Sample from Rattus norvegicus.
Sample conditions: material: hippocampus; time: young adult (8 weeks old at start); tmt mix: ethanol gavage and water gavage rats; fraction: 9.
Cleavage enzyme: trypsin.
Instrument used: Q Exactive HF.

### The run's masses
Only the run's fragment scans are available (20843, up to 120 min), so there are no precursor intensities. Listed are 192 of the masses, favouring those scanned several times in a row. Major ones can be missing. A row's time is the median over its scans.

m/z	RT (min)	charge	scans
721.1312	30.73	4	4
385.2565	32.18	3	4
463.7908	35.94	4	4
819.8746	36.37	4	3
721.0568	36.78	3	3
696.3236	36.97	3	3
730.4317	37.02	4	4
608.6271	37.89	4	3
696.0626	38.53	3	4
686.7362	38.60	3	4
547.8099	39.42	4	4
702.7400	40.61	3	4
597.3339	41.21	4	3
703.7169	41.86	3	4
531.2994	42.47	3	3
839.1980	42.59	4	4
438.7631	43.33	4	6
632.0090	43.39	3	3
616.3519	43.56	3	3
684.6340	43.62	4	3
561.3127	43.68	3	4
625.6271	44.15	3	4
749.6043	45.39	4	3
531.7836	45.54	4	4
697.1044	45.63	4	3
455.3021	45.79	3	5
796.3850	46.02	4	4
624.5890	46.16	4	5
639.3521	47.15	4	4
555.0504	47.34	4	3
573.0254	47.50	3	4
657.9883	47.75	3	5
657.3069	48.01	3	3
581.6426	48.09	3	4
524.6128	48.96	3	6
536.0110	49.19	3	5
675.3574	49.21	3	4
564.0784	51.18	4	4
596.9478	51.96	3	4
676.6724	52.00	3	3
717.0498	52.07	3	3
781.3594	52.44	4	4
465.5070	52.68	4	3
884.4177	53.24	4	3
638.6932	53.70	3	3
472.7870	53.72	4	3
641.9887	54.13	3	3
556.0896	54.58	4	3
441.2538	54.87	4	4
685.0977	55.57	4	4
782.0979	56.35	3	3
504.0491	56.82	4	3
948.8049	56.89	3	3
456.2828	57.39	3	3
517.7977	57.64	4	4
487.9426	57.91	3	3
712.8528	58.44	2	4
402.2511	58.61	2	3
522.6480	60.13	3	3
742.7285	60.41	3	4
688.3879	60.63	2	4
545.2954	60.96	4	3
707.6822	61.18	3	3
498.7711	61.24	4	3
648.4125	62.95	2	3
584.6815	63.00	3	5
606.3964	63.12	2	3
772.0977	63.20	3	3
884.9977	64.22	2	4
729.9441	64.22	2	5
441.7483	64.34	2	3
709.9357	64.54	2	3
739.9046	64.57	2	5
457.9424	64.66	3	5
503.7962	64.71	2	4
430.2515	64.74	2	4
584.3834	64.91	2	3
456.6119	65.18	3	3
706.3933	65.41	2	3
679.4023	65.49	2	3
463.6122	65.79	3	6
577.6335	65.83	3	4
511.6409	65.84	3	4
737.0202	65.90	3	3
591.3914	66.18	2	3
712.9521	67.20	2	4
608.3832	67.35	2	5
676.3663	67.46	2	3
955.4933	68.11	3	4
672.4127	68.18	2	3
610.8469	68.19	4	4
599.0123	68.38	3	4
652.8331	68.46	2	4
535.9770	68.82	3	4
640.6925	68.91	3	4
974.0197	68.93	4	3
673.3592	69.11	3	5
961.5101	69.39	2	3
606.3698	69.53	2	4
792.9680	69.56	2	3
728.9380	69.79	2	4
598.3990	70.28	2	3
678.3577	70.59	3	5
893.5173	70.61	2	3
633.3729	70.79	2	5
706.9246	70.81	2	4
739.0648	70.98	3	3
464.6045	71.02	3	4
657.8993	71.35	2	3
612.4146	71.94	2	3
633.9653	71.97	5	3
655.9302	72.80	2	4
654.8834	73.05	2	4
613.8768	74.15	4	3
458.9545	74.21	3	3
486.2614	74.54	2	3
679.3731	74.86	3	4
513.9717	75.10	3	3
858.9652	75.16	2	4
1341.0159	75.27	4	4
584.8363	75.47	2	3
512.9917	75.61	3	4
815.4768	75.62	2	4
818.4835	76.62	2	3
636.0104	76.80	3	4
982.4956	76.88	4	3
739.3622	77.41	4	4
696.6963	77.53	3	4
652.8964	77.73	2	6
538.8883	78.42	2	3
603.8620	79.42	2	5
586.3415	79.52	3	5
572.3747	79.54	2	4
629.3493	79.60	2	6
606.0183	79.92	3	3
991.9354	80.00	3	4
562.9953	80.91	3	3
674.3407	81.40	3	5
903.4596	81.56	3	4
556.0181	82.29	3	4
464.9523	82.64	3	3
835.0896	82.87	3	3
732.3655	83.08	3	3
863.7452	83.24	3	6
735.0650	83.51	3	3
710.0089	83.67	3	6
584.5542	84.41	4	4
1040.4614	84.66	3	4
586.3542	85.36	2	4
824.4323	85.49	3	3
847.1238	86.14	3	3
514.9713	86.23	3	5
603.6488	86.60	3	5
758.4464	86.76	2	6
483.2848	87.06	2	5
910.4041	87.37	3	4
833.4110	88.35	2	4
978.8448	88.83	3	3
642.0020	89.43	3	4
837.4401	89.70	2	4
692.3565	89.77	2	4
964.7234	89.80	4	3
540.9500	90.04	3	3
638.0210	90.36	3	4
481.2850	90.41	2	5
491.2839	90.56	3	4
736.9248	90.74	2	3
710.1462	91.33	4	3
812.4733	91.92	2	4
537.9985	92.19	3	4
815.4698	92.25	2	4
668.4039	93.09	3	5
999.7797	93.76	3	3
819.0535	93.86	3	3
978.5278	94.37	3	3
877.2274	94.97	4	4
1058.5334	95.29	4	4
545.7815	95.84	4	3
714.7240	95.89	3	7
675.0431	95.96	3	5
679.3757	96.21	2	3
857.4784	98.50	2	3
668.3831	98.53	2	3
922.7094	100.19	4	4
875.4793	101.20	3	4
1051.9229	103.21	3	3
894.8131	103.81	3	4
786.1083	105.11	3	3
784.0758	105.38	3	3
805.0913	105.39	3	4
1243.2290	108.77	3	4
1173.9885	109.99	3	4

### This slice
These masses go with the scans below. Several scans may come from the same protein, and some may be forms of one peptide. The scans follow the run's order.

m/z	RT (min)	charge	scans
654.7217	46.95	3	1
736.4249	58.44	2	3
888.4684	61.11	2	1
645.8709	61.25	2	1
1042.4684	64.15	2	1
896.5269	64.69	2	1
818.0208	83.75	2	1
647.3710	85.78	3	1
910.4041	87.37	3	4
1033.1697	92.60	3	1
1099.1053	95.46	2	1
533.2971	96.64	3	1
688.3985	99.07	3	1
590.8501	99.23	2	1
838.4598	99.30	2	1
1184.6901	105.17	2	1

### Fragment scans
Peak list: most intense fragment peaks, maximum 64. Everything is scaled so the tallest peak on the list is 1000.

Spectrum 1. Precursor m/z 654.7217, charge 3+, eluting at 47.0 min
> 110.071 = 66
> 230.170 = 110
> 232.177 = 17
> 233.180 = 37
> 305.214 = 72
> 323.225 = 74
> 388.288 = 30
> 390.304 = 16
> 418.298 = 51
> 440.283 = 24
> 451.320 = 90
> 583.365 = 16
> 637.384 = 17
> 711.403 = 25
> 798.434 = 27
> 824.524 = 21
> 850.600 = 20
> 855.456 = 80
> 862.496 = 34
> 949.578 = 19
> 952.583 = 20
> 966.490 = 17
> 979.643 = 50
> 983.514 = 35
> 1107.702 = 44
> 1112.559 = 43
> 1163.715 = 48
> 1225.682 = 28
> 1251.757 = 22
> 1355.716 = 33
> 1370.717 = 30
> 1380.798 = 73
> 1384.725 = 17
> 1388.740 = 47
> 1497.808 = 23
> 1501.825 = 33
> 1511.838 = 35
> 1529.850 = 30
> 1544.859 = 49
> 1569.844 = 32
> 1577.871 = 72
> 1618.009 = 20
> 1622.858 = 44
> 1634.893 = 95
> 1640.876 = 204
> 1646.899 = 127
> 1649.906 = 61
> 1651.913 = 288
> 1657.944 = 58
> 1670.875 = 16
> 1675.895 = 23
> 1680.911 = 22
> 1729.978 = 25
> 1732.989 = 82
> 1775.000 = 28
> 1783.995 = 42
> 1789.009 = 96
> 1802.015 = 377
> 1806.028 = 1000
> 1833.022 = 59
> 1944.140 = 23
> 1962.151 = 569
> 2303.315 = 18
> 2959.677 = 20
Ions assigned: y1+ +K(tmtpro) (451.32) | y3+ +EM (711.40) | y4+ +S (798.43) | y5+ +G (855.46) | y6+ +Q (983.51) | y7+ +E (1112.56) | y8+ +K(tmtpro) (1544.86) | b1+ +(tmtpro)-L (418.30) | b2+ +K(tmtpro) (850.60) | b3+ +E (979.64) | b4+ +Q (1107.70) | b6+ +GS (1251.76) | b7+ +E (1380.80) | b8+ +M (1511.84) | y6-NH3+ (966.49) | a1+ (390.30) | precursor+ (1962.15) | whole tag (305.21)
Leading candidate: (tmtpro)-LK(tmtpro)EQGSEMK(tmtpro), 90%
Source protein: Kirre like nephrin family adhesion molecule 3 (Kirrel3, A0A8I5ZQV3)

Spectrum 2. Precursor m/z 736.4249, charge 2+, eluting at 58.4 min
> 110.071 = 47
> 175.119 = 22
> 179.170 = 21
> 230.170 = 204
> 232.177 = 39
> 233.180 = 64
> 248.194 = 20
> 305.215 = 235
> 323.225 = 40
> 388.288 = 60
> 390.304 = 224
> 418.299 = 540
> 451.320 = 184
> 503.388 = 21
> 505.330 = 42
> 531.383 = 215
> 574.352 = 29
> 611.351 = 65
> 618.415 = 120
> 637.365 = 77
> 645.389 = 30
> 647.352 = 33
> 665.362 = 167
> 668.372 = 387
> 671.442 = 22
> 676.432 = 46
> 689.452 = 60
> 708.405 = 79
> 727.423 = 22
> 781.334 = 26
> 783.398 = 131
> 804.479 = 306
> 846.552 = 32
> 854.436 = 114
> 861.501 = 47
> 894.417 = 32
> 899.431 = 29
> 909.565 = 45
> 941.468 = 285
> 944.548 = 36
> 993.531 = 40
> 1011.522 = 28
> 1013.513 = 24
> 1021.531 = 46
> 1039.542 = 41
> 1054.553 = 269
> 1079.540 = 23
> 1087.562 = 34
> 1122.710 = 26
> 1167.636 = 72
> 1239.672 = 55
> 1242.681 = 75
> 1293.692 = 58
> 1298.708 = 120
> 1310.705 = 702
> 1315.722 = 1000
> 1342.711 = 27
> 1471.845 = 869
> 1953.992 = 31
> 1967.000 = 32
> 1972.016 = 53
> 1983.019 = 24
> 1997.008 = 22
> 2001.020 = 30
Ions assigned: y1+ +K(tmtpro) (451.32) | y4+ +DC(cam)Q (854.44) | y5+ +S (941.47) | y6+ +L (1054.55) | b1+ +(tmtpro)-I (418.30) | b2+ +L (531.38) | b3+ +S (618.42) | b6+ +DC(cam)Q (1021.53) | a1+ (390.30) | a2+ (503.39) | a6+ (993.53) | precursor-H2O++ (727.42) | precursor+ (1471.85) | whole tag (305.22)
Leading candidate: (tmtpro)-ILSDC(cam)QK(tmtpro), 45% / (tmtpro)-ILSDQC(cam)K(tmtpro), 40%
Source protein: Frizzled-6 (Fzd6, A6HR66), if the peptide is right

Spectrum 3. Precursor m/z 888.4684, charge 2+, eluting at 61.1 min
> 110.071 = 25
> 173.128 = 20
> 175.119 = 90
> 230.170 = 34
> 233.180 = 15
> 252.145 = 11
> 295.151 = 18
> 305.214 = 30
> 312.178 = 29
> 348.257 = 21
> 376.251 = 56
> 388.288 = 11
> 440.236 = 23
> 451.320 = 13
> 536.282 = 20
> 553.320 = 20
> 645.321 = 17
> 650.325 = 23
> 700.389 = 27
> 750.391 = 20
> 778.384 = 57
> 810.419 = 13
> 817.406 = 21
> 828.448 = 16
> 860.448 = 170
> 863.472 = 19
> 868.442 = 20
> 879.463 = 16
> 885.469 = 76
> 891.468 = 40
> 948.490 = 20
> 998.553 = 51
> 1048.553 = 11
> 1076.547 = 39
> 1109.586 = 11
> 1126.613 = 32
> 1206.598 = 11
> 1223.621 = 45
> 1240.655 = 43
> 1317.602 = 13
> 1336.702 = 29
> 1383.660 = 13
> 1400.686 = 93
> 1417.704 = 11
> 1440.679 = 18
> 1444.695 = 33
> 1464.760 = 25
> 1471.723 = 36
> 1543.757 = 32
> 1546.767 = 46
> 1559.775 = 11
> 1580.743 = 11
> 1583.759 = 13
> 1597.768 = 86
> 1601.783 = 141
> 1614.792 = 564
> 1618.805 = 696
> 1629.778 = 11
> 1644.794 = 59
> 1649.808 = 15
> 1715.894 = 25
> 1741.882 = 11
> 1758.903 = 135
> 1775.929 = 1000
Ions assigned: y1+ +R (175.12) | y2+ +H (312.18) | y3+ +Q (440.24) | y4+ +L (553.32) | y5+ +F (700.39) | y6+ +Q (828.45) | y7+ +G (885.47) | y8+ +L (998.55) | y9+ +Q (1126.61) | y10+ +N (1240.66) | y11+ +C(cam) (1400.69) | b1+ +(tmtpro)-A (376.25) | b2+ +C(cam) (536.28) | b3+ +N (650.33) | b4+ +Q (778.38) | b5+ +L (891.47) | b6+ +G (948.49) | b7+ +Q (1076.55) | b8+ +F (1223.62) | b9+ +L (1336.70) | b10+ +Q (1464.76) | y2-NH3+ (295.15) | y7-NH3+ (868.44) | y9-NH3+ (1109.59) | y11-NH3+ (1383.66) | b8-NH3+ (1206.60) | a1+ (348.26) | a4+ (750.39) | a5+ (863.47) | a7+ (1048.55) | precursor-H2O++ (879.46) | precursor+ (1775.93) | imm H (110.07) | whole tag (305.21)
Leading candidate: (tmtpro)-AC(cam)NQLGQFLQHR, 99%
Source protein: AP-2 complex subunit alpha (Ap2a1, A0A8I6A4J2)

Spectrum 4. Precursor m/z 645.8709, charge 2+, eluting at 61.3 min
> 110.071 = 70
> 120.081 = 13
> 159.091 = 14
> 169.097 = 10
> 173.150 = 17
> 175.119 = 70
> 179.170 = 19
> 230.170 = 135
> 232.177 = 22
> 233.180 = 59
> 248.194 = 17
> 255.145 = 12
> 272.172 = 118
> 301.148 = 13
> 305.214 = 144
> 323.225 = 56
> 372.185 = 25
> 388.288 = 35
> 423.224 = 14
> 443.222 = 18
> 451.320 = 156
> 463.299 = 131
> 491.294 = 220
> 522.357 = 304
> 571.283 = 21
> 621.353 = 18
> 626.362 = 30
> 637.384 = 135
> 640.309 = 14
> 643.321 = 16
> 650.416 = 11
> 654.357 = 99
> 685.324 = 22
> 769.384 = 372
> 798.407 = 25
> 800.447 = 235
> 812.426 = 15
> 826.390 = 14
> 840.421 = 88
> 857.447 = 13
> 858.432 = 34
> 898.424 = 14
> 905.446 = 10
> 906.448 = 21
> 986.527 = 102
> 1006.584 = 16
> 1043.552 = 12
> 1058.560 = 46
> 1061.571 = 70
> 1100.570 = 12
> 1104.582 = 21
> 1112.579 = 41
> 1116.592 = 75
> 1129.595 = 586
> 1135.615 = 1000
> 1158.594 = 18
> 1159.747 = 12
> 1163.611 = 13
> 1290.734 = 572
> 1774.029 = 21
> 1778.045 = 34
Ions assigned: nothing assigned
Leading candidate: unassigned

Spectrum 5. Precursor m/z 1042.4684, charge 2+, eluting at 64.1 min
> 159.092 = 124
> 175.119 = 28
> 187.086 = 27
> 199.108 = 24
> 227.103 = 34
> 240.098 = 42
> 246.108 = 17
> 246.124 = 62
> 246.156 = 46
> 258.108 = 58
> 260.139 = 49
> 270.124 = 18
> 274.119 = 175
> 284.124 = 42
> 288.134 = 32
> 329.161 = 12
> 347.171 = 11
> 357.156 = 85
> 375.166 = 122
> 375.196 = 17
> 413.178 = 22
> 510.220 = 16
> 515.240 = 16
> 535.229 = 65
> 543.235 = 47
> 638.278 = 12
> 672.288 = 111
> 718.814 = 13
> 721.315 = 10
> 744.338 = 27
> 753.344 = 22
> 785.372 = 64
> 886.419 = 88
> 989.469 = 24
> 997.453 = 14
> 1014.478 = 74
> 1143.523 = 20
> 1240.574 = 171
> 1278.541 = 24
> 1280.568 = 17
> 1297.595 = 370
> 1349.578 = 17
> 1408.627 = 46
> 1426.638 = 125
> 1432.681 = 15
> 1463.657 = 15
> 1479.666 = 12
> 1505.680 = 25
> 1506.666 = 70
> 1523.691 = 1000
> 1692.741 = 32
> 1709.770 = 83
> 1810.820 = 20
Ions assigned: y1+ +R (175.12) | y2+ +A (246.16) | y3+ +E (375.20) | y4+ +C(cam) (535.23) | y5+ +H (672.29) | y6+ +L (785.37) | y7+ +T (886.42) | y8+ +Q (1014.48) | y9+ +E (1143.52) | y10+ +P (1240.57) | y11+ +G (1297.60) | y12+ +E (1426.64) | y13+ +P (1523.69) | y15+ +TW (1810.82) | b2+ +SW (274.12) | b3+ +T (375.17) | y8-NH3+ (997.45) | y11-NH3+ (1280.57) | y12-H2O+ (1408.63) | y13-H2O+ (1505.68) | y13-NH3+ (1506.67) | y13-H2O++ (753.34) | b3-H2O+ (357.16) | b4-H2O+ (543.24) | a2+ (246.12) | a3+ (347.17) | int(PE-CO) (199.11) | int(PE) (227.10) | int(EQ-H2O) (240.10) | int(EQ) (258.11) | int(WT-CO) (260.14) | int(WT-H2O) (270.12) | int(PEG) (284.12) | int(WT) (288.13) | int(PEGPE) (510.22) | int(PEGPEQ) (638.28) | imm W (159.09)
Leading candidate: SWTWPEGPEQTLHC(cam)EAR, 99%
Source protein: Intercellular adhesion molecule 5 (Icam5, D4A435)

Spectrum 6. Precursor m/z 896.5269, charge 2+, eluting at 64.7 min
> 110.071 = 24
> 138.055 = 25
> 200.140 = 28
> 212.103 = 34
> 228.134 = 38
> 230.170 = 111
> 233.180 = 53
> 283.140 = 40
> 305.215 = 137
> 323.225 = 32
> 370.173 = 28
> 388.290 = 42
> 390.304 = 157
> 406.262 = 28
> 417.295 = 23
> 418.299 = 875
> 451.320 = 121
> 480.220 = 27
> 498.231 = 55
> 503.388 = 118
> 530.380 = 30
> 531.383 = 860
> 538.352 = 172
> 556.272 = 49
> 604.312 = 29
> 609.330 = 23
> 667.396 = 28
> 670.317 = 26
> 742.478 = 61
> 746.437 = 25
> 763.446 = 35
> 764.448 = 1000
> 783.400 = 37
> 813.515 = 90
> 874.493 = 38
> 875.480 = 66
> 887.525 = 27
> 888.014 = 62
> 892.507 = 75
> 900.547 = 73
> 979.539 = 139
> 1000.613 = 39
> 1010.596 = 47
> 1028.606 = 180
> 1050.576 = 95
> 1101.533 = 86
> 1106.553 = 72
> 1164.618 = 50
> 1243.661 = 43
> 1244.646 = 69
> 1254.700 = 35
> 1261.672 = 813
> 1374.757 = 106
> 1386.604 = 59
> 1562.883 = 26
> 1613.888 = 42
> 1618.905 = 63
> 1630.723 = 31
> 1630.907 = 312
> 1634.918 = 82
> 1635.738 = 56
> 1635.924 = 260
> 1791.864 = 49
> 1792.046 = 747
Ions assigned: y1+ +K(tmtpro) (451.32) | y2+ +S (538.35) | y3+ +E (667.40) | y4+ +P (764.45) | y5+ +Q (892.51) | y6+ +S (979.54) | y7+ +A (1050.58) | y8+ +N (1164.62) | y9+ +P (1261.67) | y10+ +I (1374.76) | b1+ +(tmtpro)-L (418.30) | b2+ +I (531.38) | b4+ +PN (742.48) | b5+ +A (813.52) | b6+ +S (900.55) | b7+ +Q (1028.61) | b9+ +PE (1254.70) | y4-H2O+ (746.44) | y5-H2O+ (874.49) | y5-NH3+ (875.48) | y9-H2O+ (1243.66) | y9-NH3+ (1244.65) | b7-H2O+ (1010.60) | a1+ (390.30) | a2+ (503.39) | a7+ (1000.61) | precursor-H2O++ (887.53) | precursor-NH3++ (888.01) | precursor+ (1792.05) | int(PN) (212.10) | int(PNA) (283.14) | int(PNAS) (370.17) | int(PNASQ) (498.23) | whole tag (305.22)
Leading candidate: (tmtpro)-LIPNASQPESK(tmtpro), 99%
Source protein: 14-3-3 protein zeta/delta (Ywhaz, P63102)

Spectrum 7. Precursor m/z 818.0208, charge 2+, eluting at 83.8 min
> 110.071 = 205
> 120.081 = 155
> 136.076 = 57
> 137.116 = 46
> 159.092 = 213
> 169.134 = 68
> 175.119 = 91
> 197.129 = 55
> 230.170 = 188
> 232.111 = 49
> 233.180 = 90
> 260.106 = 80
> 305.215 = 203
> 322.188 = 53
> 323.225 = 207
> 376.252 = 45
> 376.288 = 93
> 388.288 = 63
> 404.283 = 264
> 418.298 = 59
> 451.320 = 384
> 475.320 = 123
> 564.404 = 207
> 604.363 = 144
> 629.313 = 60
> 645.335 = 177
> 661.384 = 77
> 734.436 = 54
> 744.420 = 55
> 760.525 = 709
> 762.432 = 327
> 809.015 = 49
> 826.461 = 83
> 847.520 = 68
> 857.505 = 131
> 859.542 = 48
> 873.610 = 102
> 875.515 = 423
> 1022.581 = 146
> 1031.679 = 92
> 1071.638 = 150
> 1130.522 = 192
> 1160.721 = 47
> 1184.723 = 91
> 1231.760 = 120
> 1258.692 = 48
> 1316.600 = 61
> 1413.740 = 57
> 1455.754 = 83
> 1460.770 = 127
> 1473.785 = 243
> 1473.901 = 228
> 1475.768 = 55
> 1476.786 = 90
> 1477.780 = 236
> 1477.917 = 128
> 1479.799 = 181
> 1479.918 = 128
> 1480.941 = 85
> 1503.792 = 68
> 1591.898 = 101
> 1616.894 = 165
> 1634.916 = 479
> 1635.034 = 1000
Ions assigned: y1+ +K(tmtpro) (451.32) | y2+ +L (564.40) | y4+ +PV (760.53) | y5+ +L (873.61) | y7+ +GT (1031.68) | y8+ +E (1160.72) | y9+ +A (1231.76) | b1+ +(tmtpro)-V (404.28) | b2+ +A (475.32) | b3+ +E (604.36) | b4+ +G (661.38) | b5+ +T (762.43) | b6+ +L (875.52) | b8+ +PV (1071.64) | b9+ +L (1184.72) | b5-H2O+ (744.42) | b6-H2O+ (857.51) | a1+ (376.29) | a5+ (734.44) | a6+ (847.52) | precursor-H2O++ (809.02) | precursor+ (1635.03) | whole tag (305.22)
Leading candidate: (tmtpro)-VAEGTLPVLK(tmtpro), 99%
Source protein: Nuclear protein MDM1 (Mdm1, Q5PQN4)

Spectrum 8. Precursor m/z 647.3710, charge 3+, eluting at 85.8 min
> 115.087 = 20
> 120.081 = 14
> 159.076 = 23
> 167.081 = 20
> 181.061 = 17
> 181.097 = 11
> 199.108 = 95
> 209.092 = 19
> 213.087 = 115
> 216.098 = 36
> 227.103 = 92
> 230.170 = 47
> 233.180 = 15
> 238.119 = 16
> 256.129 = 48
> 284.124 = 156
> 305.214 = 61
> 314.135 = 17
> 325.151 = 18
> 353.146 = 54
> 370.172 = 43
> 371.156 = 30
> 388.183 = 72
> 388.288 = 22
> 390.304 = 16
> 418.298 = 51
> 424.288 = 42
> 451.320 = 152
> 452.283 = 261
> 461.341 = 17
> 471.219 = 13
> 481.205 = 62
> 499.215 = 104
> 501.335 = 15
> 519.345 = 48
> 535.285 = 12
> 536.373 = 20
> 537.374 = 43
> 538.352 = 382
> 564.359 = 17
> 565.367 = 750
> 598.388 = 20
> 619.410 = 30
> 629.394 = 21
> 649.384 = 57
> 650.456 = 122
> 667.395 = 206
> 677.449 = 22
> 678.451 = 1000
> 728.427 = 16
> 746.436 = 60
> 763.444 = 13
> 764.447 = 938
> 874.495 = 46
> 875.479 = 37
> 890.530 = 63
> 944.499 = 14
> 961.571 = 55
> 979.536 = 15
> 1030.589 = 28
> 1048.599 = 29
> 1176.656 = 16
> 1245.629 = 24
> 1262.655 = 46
Against scan 6, this peptide measures about 148.05 Da heavier. The peaks in common include that scan's y1+, y2+, y3+, y4+ and y6+. Shifted by that mass: that scan's b4+ to 890.53 (b5+ here), b5+ to 961.57 (b6+ here), b6+ to 1048.60 (b7+ here), b7+ to 1176.66 (b8+ here).
Ions assigned: y1+ +K(tmtpro) (451.32) | y2+ +S (538.35) | y3+ +E (667.40) | y4+ +P (764.45) | y6+ +SQ (979.54) | y9+ +PN(deam)A (1262.66) | b1+ +(tmtpro)-F (452.28) | b2+ +L (565.37) | b3+ +I (678.45) | b5+ +PN(deam) (890.53) | b6+ +A (961.57) | b7+ +S (1048.60) | b8+ +Q (1176.66) | y3-H2O+ (649.38) | y4-H2O+ (746.44) | y5-H2O+ (874.50) | y5-NH3+ (875.48) | y9-NH3+ (1245.63) | b7-H2O+ (1030.59) | a1+ (424.29) | a2+ (537.37) | a3+ (650.46) | int(AS) (159.08) | int(PE-CO) (199.11) | int(PE-H2O) (209.09) | int(PN(deam)) (213.09) | int(SQ) (216.10) | int(PE) (227.10) | int(PN(deam)A) (284.12) | int(PES) (314.14) | int(PN(deam)AS) (371.16) | int(PN(deam)ASQ) (499.22) | imm F (120.08) | whole tag (305.21)
Leading candidate: (tmtpro)-FLIPN(deam)ASQPESK(tmtpro), 95%
Source protein: 14-3-3 protein zeta/delta (Ywhaz, P63102)

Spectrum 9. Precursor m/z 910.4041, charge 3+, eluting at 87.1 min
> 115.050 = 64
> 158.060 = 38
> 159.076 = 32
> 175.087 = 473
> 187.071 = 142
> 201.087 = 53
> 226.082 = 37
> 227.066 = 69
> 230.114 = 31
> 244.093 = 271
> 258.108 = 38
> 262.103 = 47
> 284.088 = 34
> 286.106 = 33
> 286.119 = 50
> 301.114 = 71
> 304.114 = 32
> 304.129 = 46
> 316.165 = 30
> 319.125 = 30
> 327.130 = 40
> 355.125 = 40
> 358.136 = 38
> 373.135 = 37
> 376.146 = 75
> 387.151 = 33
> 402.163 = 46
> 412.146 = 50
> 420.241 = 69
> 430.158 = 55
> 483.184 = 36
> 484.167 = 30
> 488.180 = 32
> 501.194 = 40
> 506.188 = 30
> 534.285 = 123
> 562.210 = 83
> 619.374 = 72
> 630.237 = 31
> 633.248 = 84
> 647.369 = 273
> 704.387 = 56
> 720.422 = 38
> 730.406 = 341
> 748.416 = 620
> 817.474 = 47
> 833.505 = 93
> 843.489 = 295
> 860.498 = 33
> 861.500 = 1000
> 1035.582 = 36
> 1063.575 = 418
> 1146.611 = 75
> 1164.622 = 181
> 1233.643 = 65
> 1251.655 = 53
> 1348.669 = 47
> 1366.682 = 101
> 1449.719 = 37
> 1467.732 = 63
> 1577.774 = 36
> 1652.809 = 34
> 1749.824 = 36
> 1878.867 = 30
Ions assigned: y2+ +EN (262.10) | y3+ +G (319.13) | y4+ +G (376.15) | y6+ +GE (562.21) | y7+ +A (633.25) | b1+ +(tmtpro)-D (420.24) | b2+ +N (534.29) | b3+ +L (647.37) | b4+ +T (748.42) | b5+ +L (861.50) | b6+ +W(ox) (1063.58) | b7+ +T (1164.62) | b8+ +S (1251.66) | b9+ +D (1366.68) | b10+ +T (1467.73) | b12+ +QG (1652.81) | y1-H2O+ (115.05) | y2-H2O+ (244.09) | y3-H2O+ (301.11) | y4-H2O+ (358.14) | b4-H2O+ (730.41) | b5-H2O+ (843.49) | b7-H2O+ (1146.61) | b8-H2O+ (1233.64) | b9-H2O+ (1348.67) | b10-H2O+ (1449.72) | b11-H2O+ (1577.77) | b13-H2O+ (1749.82) | b14-H2O+ (1878.87) | a3+ (619.37) | a4+ (720.42) | a5+ (833.51) | a6+ (1035.58) | int(GE-CO) (159.08) | int(GE) (187.07) | int(EA) (201.09) | int(TQ) (230.11) | int(EAG) (258.11) | int(W(ox)T-H2O) (286.12) | int(TSD) (304.11) | int(W(ox)T) (304.13) | int(LW(ox)) (316.17) | int(GDEA) (373.14) | int(EAGE) (387.15) | int(DTQG) (402.16) | int(QGDE) (430.16) | int(W(ox)TSD) (506.19)
Leading candidate: (tmtpro)-DNLTLW(ox)TSDTQGDEAEAGEGGEN, 90%
Source protein: 14-3-3 protein zeta/delta (Ywhaz, P63102)

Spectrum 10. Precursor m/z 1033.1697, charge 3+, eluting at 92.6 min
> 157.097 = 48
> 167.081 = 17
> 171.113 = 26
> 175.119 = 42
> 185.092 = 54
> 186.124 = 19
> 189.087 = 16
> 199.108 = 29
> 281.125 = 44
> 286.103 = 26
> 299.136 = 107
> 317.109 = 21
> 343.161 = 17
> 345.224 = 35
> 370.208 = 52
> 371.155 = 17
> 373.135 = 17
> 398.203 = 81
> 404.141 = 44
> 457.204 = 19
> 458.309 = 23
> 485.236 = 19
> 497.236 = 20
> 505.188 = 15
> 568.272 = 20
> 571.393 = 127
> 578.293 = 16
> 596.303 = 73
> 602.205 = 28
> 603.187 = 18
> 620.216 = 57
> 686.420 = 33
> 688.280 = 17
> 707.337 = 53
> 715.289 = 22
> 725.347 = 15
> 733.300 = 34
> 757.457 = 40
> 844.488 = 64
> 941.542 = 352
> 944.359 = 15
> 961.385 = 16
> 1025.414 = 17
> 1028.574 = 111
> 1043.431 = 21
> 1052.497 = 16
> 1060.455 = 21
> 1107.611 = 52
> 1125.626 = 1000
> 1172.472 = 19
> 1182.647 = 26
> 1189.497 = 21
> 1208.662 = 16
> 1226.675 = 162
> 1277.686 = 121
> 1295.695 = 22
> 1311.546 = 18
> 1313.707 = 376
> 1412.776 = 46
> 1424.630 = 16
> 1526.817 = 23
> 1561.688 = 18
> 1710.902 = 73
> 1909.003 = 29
Ions assigned: y1+ +R (175.12) | y3+ +GL (345.22) | y4+ +L (458.31) | y5+ +L (571.39) | y6+ +D (686.42) | y7+ +A (757.46) | y8+ +S (844.49) | y9+ +P (941.54) | y10+ +S (1028.57) | y11+ +P (1125.63) | y12+ +T (1226.68) | y13+ +S (1313.71) | y14+ +V (1412.78) | y15+ +N (1526.82) | y17+ +PS (1710.90) | y19+ +PT (1909.00) | b5+ (505.19) | b6+ +D (620.22) | b7+ +I (733.30) | b10+ +NGG (961.39) | b11+ +V (1060.46) | b12+ +E (1189.50) | y11-H2O+ (1107.61) | y12-H2O+ (1208.66) | y13-H2O+ (1295.70) | b3-H2O+ (286.10) | b4-H2O+ (373.14) | b6-H2O+ (602.21) | b6-NH3+ (603.19) | b7-H2O+ (715.29) | b10-NH3+ (944.36) | b11-NH3+ (1043.43) | b12-NH3+ (1172.47) | a2+ (189.09) | int(GV) (157.10) | int(PS-H2O) (167.08) | int(LG) (171.11) | int(PS) (185.09) | int(PT) (199.11) | int(PSN-H2O) (281.13) | int(PSN) (299.14) | int(SND) (317.11) | int(NDI) (343.16) | int(PSAD) (371.16) | int(PSNV) (398.20) | int(SSND) (404.14) | int(NDIN) (457.20) | int(PSNVS) (485.24) | int(PTPSN) (497.24) | int(PTPSNV) (596.30)
Leading candidate: DTSSNDINGGVEPTPSNVSTPSPSADLLGLR, 99%
Source protein: AP-2 complex subunit alpha (Ap2a1, A0A8I6A4J2)

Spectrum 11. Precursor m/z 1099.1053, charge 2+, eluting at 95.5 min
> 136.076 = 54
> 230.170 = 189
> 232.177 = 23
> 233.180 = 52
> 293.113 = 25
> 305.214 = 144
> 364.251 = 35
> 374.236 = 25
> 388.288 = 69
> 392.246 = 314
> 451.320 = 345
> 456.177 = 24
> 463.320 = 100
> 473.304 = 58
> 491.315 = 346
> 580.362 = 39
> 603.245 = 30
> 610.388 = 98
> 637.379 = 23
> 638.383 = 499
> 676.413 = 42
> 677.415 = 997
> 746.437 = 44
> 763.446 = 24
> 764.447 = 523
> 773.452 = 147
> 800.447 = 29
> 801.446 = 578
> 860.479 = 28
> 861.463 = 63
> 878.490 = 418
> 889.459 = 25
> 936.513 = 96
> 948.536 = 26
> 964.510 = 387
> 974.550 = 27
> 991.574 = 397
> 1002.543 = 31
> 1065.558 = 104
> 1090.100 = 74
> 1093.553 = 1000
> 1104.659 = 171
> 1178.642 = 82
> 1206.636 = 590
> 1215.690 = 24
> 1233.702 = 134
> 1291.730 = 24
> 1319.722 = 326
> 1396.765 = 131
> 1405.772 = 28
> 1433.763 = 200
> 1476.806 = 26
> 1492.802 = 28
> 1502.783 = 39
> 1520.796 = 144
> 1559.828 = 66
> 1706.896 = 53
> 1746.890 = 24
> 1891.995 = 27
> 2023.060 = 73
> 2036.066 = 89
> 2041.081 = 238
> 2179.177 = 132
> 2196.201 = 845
Ions assigned: y1+ +K(tmtpro) (451.32) | y2+ +E (580.36) | y3+ +P (677.42) | y4+ +S (764.45) | y5+ +N (878.49) | y6+ +L (991.57) | y7+ +I (1104.66) | y8+ +E (1233.70) | y9+ +Y (1396.77) | y10+ +Y (1559.83) | y11+ +F (1706.90) | b1+ +(tmtpro)-S (392.25) | b2+ +V (491.32) | b3+ +F (638.38) | b4+ +Y (801.45) | b5+ +Y (964.51) | b6+ +E (1093.55) | b7+ +I (1206.64) | b8+ +L (1319.72) | b9+ +N (1433.76) | b10+ +S (1520.80) | b12+ +PE (1746.89) | y4-H2O+ (746.44) | y5-H2O+ (860.48) | y5-NH3+ (861.46) | y6-NH3+ (974.55) | y8-H2O+ (1215.69) | b2-H2O+ (473.30) | b10-H2O+ (1502.78) | a1+ (364.25) | a2+ (463.32) | a3+ (610.39) | a4+ (773.45) | a5+ (936.51) | a6+ (1065.56) | a7+ (1178.64) | a8+ (1291.73) | a9+ (1405.77) | a10+ (1492.80) | precursor-H2O++ (1090.10) | int(YE) (293.11) | int(YYE) (456.18) | int(FYYE) (603.25) | imm Y (136.08) | whole tag (305.21)
Leading candidate: (tmtpro)-SVFYYEILNSPEK(tmtpro), 99%
Source protein: 14-3-3 protein zeta/delta (Ywhaz, P63102) (or a close relative)

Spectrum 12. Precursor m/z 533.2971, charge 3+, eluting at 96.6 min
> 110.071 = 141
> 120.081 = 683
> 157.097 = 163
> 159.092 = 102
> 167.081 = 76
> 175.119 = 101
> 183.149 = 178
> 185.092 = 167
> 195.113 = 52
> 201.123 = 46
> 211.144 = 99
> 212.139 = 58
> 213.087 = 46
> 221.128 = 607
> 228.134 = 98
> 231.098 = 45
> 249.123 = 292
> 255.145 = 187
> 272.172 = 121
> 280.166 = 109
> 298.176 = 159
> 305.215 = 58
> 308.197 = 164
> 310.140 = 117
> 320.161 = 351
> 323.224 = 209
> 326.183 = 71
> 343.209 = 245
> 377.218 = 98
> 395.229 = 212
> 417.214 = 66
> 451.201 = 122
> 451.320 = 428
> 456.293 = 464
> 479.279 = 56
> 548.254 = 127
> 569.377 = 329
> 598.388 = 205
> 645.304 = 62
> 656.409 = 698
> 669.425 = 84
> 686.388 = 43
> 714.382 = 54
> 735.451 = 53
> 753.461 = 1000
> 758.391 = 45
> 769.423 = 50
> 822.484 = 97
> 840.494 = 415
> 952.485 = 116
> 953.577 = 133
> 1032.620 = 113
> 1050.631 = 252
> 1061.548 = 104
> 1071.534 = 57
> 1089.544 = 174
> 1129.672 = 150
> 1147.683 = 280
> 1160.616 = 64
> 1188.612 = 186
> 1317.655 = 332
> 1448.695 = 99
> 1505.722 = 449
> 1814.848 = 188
Ions assigned: y1+ +R (175.12) | y2+ +P (272.17) | y3+ +A (343.21) | y4+ +I (456.29) | y5+ +L (569.38) | y6+ +S (656.41) | y7+ +P (753.46) | y8+ +S (840.49) | y9+ +L (953.58) | y10+ +P (1050.63) | y11+ +P (1147.68) | b2+ +TF (249.12) | b3+ +A (320.16) | b4+ +M (451.20) | b5+ +P (548.25) | b6+ +P (645.30) | b7+ +L (758.39) | y2-NH3+ (255.15) | y3-NH3+ (326.18) | y7-H2O+ (735.45) | y8-H2O+ (822.48) | y10-H2O+ (1032.62) | y11-H2O+ (1129.67) | a2+ (221.13) | int(SP-CO) (157.10) | int(SP-H2O) (167.08) | int(PL-CO) (183.15) | int(SP) (185.09) | int(PP) (195.11) | int(LS) (201.12) | int(PL) (211.14) | int(PLS-H2O) (280.17) | int(PLS) (298.18) | int(PPL) (308.20) | int(PPLS) (395.23) | imm F (120.08)
Leading candidate: TFAMPPLSPSLIAPR, 99%
Source protein: Intercellular adhesion molecule 5 (Icam5, D4A435)

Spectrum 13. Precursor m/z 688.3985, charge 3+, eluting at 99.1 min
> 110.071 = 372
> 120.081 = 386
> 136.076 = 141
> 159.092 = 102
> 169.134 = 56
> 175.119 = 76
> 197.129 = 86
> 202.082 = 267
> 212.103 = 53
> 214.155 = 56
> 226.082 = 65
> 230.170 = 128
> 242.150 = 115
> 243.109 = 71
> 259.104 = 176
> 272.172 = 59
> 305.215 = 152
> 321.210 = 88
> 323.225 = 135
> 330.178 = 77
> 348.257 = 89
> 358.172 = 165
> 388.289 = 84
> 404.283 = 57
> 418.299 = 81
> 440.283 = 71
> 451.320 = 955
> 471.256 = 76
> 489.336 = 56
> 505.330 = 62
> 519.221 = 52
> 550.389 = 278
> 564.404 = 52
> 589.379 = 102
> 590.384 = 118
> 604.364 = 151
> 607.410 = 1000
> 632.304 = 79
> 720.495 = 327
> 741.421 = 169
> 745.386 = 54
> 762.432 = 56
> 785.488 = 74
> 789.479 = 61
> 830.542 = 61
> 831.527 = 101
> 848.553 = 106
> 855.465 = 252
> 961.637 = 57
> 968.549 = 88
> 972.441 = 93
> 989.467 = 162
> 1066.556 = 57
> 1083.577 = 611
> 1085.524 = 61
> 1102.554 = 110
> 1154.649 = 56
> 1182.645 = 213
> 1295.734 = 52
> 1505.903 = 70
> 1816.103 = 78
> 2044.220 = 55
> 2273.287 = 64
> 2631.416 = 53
Ions assigned: y1+ +K(tmtpro) (451.32) | y2+ +V (550.39) | y3+ +G (607.41) | y4+ +I (720.50) | y5+ +Q (848.55) | y6+ +L (961.64) | b2+ +NS (202.08) | b3+ +G (259.10) | b4+ +V (358.17) | b5+ +L (471.26) | b9+ (989.47) | b10+ +L (1102.55) | y3-NH3+ (590.38) | y5-NH3+ (831.53) | b9-NH3+ (972.44) | b10-NH3+ (1085.52) | a4+ (330.18) | int(QL-CO) (214.16) | int(QL) (242.15) | int(NQ) (243.11) | int(FENQ) (519.22) | imm F (120.08) | whole tag (305.22)
Leading candidate: NSGVLFENQLLQIGVK(tmtpro), 99%
Source protein: AP-2 complex subunit alpha (Ap2a1, A0A8I6A4J2)

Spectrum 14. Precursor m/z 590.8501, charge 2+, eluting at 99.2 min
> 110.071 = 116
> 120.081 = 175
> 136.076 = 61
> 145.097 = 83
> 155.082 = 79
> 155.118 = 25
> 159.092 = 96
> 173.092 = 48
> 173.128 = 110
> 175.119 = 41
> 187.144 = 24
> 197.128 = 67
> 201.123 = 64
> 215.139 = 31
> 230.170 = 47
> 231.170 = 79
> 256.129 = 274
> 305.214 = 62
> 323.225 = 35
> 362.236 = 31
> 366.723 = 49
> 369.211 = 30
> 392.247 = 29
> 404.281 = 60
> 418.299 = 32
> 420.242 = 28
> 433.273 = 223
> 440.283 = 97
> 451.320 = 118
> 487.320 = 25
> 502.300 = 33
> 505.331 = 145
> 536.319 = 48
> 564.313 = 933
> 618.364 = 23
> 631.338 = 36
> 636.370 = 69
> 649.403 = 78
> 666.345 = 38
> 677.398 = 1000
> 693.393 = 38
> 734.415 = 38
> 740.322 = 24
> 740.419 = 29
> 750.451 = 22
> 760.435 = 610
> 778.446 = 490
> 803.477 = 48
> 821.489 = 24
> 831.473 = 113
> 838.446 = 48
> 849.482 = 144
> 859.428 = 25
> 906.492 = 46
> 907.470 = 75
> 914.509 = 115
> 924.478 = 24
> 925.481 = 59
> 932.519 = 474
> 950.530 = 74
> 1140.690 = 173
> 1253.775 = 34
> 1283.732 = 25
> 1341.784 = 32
Ions assigned: y2+ +VL (231.17) | b1+ +(tmtpro)-G (362.24) | b2+ +A (433.27) | b3+ +M (564.31) | b4+ +L (677.40) | b5+ +T (778.45) | b6+ +A (849.48) | b7+ +T (950.53) | b5-H2O+ (760.44) | b6-H2O+ (831.47) | b7-H2O+ (932.52) | a3+ (536.32) | a4+ (649.40) | a5+ (750.45) | a6+ (821.49) | int(TA-CO) (145.10) | int(TA-H2O) (155.08) | int(TA) (173.09) | int(TV-CO) (173.13) | int(LT-CO) (187.14) | int(LT-H2O) (197.13) | int(TV) (201.12) | int(LT) (215.14) | whole tag (305.21)
Leading candidate: (tmtpro)-GAMLTATVL, 99%
Source protein: Intercellular adhesion molecule 5 (Icam5, D4A435)

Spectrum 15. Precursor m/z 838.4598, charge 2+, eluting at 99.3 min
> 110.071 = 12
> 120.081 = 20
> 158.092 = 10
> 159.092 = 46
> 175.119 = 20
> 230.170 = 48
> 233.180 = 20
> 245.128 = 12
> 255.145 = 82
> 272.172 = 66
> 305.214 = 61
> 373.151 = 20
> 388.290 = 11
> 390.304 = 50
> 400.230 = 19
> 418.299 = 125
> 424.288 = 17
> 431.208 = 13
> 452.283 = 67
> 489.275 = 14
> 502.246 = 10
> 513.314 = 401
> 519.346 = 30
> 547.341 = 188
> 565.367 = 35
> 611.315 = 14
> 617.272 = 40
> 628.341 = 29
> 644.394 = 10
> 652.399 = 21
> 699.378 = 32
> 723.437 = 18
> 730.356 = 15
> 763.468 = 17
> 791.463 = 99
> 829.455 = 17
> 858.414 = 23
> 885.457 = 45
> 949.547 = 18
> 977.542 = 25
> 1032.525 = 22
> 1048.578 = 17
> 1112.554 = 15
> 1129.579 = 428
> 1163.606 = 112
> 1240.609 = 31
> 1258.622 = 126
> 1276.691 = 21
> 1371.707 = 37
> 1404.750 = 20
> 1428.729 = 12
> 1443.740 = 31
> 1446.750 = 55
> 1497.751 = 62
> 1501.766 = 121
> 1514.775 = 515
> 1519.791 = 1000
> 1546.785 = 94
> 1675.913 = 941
Ions assigned: y1+ +R (175.12) | y2+ +P (272.17) | y3+ +Q (400.23) | y4+ +L (513.31) | y5+ +D (628.34) | y6+ +A (699.38) | y7+ +W (885.46) | y8+ +F (1032.53) | y9+ +P (1129.58) | y10+ +E (1258.62) | b1+ +(tmtpro)-L (418.30) | b2+ +E (547.34) | b3+ +P (644.39) | b4+ +F (791.46) | b5+ +W (977.54) | b6+ +A (1048.58) | b7+ +D (1163.61) | b8+ +L (1276.69) | b9+ +Q (1404.75) | y1-NH3+ (158.09) | y2-NH3+ (255.15) | y5-NH3+ (611.32) | y9-NH3+ (1112.55) | y10-H2O+ (1240.61) | a1+ (390.30) | a2+ (519.35) | a4+ (763.47) | a5+ (949.55) | precursor-H2O++ (829.46) | precursor+ (1675.91) | int(WAD) (373.15) | int(PFW) (431.21) | int(PFWA) (502.25) | int(PFWAD) (617.27) | int(PFWADL) (730.36) | imm F (120.08) | imm W (159.09) | whole tag (305.21)
Leading candidate: (tmtpro)-LEPFWADLQPR, 99%
Source protein: Intercellular adhesion molecule 5 (Icam5, D4A435)

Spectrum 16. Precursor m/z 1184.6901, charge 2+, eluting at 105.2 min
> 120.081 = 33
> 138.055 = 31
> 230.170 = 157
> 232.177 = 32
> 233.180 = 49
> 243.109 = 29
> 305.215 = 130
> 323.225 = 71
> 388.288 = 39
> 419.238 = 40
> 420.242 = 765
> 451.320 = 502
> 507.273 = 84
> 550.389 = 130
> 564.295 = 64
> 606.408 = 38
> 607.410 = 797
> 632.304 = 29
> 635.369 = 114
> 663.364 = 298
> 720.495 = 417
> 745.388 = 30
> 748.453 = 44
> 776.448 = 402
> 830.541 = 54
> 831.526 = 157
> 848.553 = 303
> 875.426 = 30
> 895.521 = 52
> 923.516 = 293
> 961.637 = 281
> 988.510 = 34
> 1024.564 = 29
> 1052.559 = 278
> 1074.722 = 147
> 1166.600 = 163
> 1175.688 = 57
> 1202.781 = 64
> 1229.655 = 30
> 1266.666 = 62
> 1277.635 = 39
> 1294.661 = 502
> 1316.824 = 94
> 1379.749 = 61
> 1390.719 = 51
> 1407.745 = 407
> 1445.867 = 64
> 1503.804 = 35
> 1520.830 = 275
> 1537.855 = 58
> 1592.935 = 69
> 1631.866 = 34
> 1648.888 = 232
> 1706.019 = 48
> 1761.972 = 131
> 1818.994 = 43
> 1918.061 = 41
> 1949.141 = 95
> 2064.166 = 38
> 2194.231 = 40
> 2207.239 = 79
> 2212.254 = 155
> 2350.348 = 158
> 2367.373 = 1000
Against scan 13, this peptide measures about 305.19 Da heavier. Shared peaks include that scan's y1+, y2+, y3+, y4+, y5+ and y6+. Shifted by that mass: that scan's b2+ to 507.27, b3+ to 564.30, b4+ to 663.36, b5+ to 776.45, b9+ to 1294.66.
Ions assigned: y1+ +K(tmtpro) (451.32) | y2+ +V (550.39) | y3+ +G (607.41) | y4+ +I (720.50) | y5+ +Q (848.55) | y6+ +L (961.64) | y7+ +L (1074.72) | y8+ +Q (1202.78) | y9+ +N (1316.82) | y10+ +E (1445.87) | y11+ +F (1592.94) | y12+ +L (1706.02) | y15+ +SGV (1949.14) | b1+ +(tmtpro)-N(deam) (420.24) | b2+ +S (507.27) | b3+ +G (564.30) | b4+ +V (663.36) | b5+ +L (776.45) | b6+ +F (923.52) | b7+ +E (1052.56) | b8+ +N (1166.60) | b9+ +Q (1294.66) | b10+ +L (1407.75) | b11+ +L (1520.83) | b12+ +Q (1648.89) | b13+ +I (1761.97) | b14+ +G (1818.99) | b15+ +V (1918.06) | y5-NH3+ (831.53) | b9-NH3+ (1277.64) | b10-NH3+ (1390.72) | b11-NH3+ (1503.80) | b12-NH3+ (1631.87) | a4+ (635.37) | a5+ (748.45) | a6+ (895.52) | a7+ (1024.56) | a9+ (1266.67) | a10+ (1379.75) | precursor-H2O++ (1175.69) | int(NQ) (243.11) | imm F (120.08) | whole tag (305.22)
Leading candidate: (tmtpro)-N(deam)SGVLFENQLLQIGVK(tmtpro), 99%
Source protein: AP-2 complex subunit alpha (Ap2a1, A0A8I6A4J2)

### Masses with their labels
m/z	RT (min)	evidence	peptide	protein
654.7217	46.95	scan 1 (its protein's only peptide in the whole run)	(tmtpro)-LK(tmtpro)EQGSEMK(tmtpro)	Kirrel3 (rests on one peptide)
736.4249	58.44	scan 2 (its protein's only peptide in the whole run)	(tmtpro)-ILSDC(cam)QK(tmtpro) (only a guess)	Fzd6, if the peptide is right (rests on one peptide)
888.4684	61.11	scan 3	(tmtpro)-AC(cam)NQLGQFLQHR	Ap2a1
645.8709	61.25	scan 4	unassigned	-
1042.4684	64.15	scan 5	SWTWPEGPEQTLHC(cam)EAR	Icam5
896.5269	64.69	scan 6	(tmtpro)-LIPNASQPESK(tmtpro)	Ywhaz
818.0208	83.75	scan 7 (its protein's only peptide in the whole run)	(tmtpro)-VAEGTLPVLK(tmtpro)	Mdm1 (rests on one peptide)
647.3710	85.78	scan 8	(tmtpro)-FLIPN(deam)ASQPESK(tmtpro)	Ywhaz
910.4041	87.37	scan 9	(tmtpro)-DNLTLW(ox)TSDTQGDEAEAGEGGEN	Ywhaz
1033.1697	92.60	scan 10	DTSSNDINGGVEPTPSNVSTPSPSADLLGLR	Ap2a1
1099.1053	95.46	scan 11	(tmtpro)-SVFYYEILNSPEK(tmtpro)	Ywhaz (or a close relative)
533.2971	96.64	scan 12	TFAMPPLSPSLIAPR	Icam5
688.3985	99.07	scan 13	NSGVLFENQLLQIGVK(tmtpro)	Ap2a1
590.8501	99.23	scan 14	(tmtpro)-GAMLTATVL	Icam5
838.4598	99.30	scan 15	(tmtpro)-LEPFWADLQPR	Icam5
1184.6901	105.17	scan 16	(tmtpro)-N(deam)SGVLFENQLLQIGVK(tmtpro)	Ap2a1

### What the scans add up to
- Scans 3, 10, 13 and 16: 3 peptides of AP-2 complex subunit alpha (Ap2a1, A0A8I6A4J2). These scans cover residues 365-376, 669-699 and 786-801 of its 1017 residues.
- Scans 5, 12, 14 and 15: 4 peptides of Intercellular adhesion molecule 5 (Icam5, D4A435). These scans cover residues 31-41, 178-186, 223-237 and 418-434 of its 917 residues.
- Scans 6, 8, 9 and 11: 4 peptides of 14-3-3 protein zeta/delta (Ywhaz, P63102). These scans cover residues 104-115, 175-187 and 223-245 of its 245 residues. 1 of the peptides could also come from a close relative.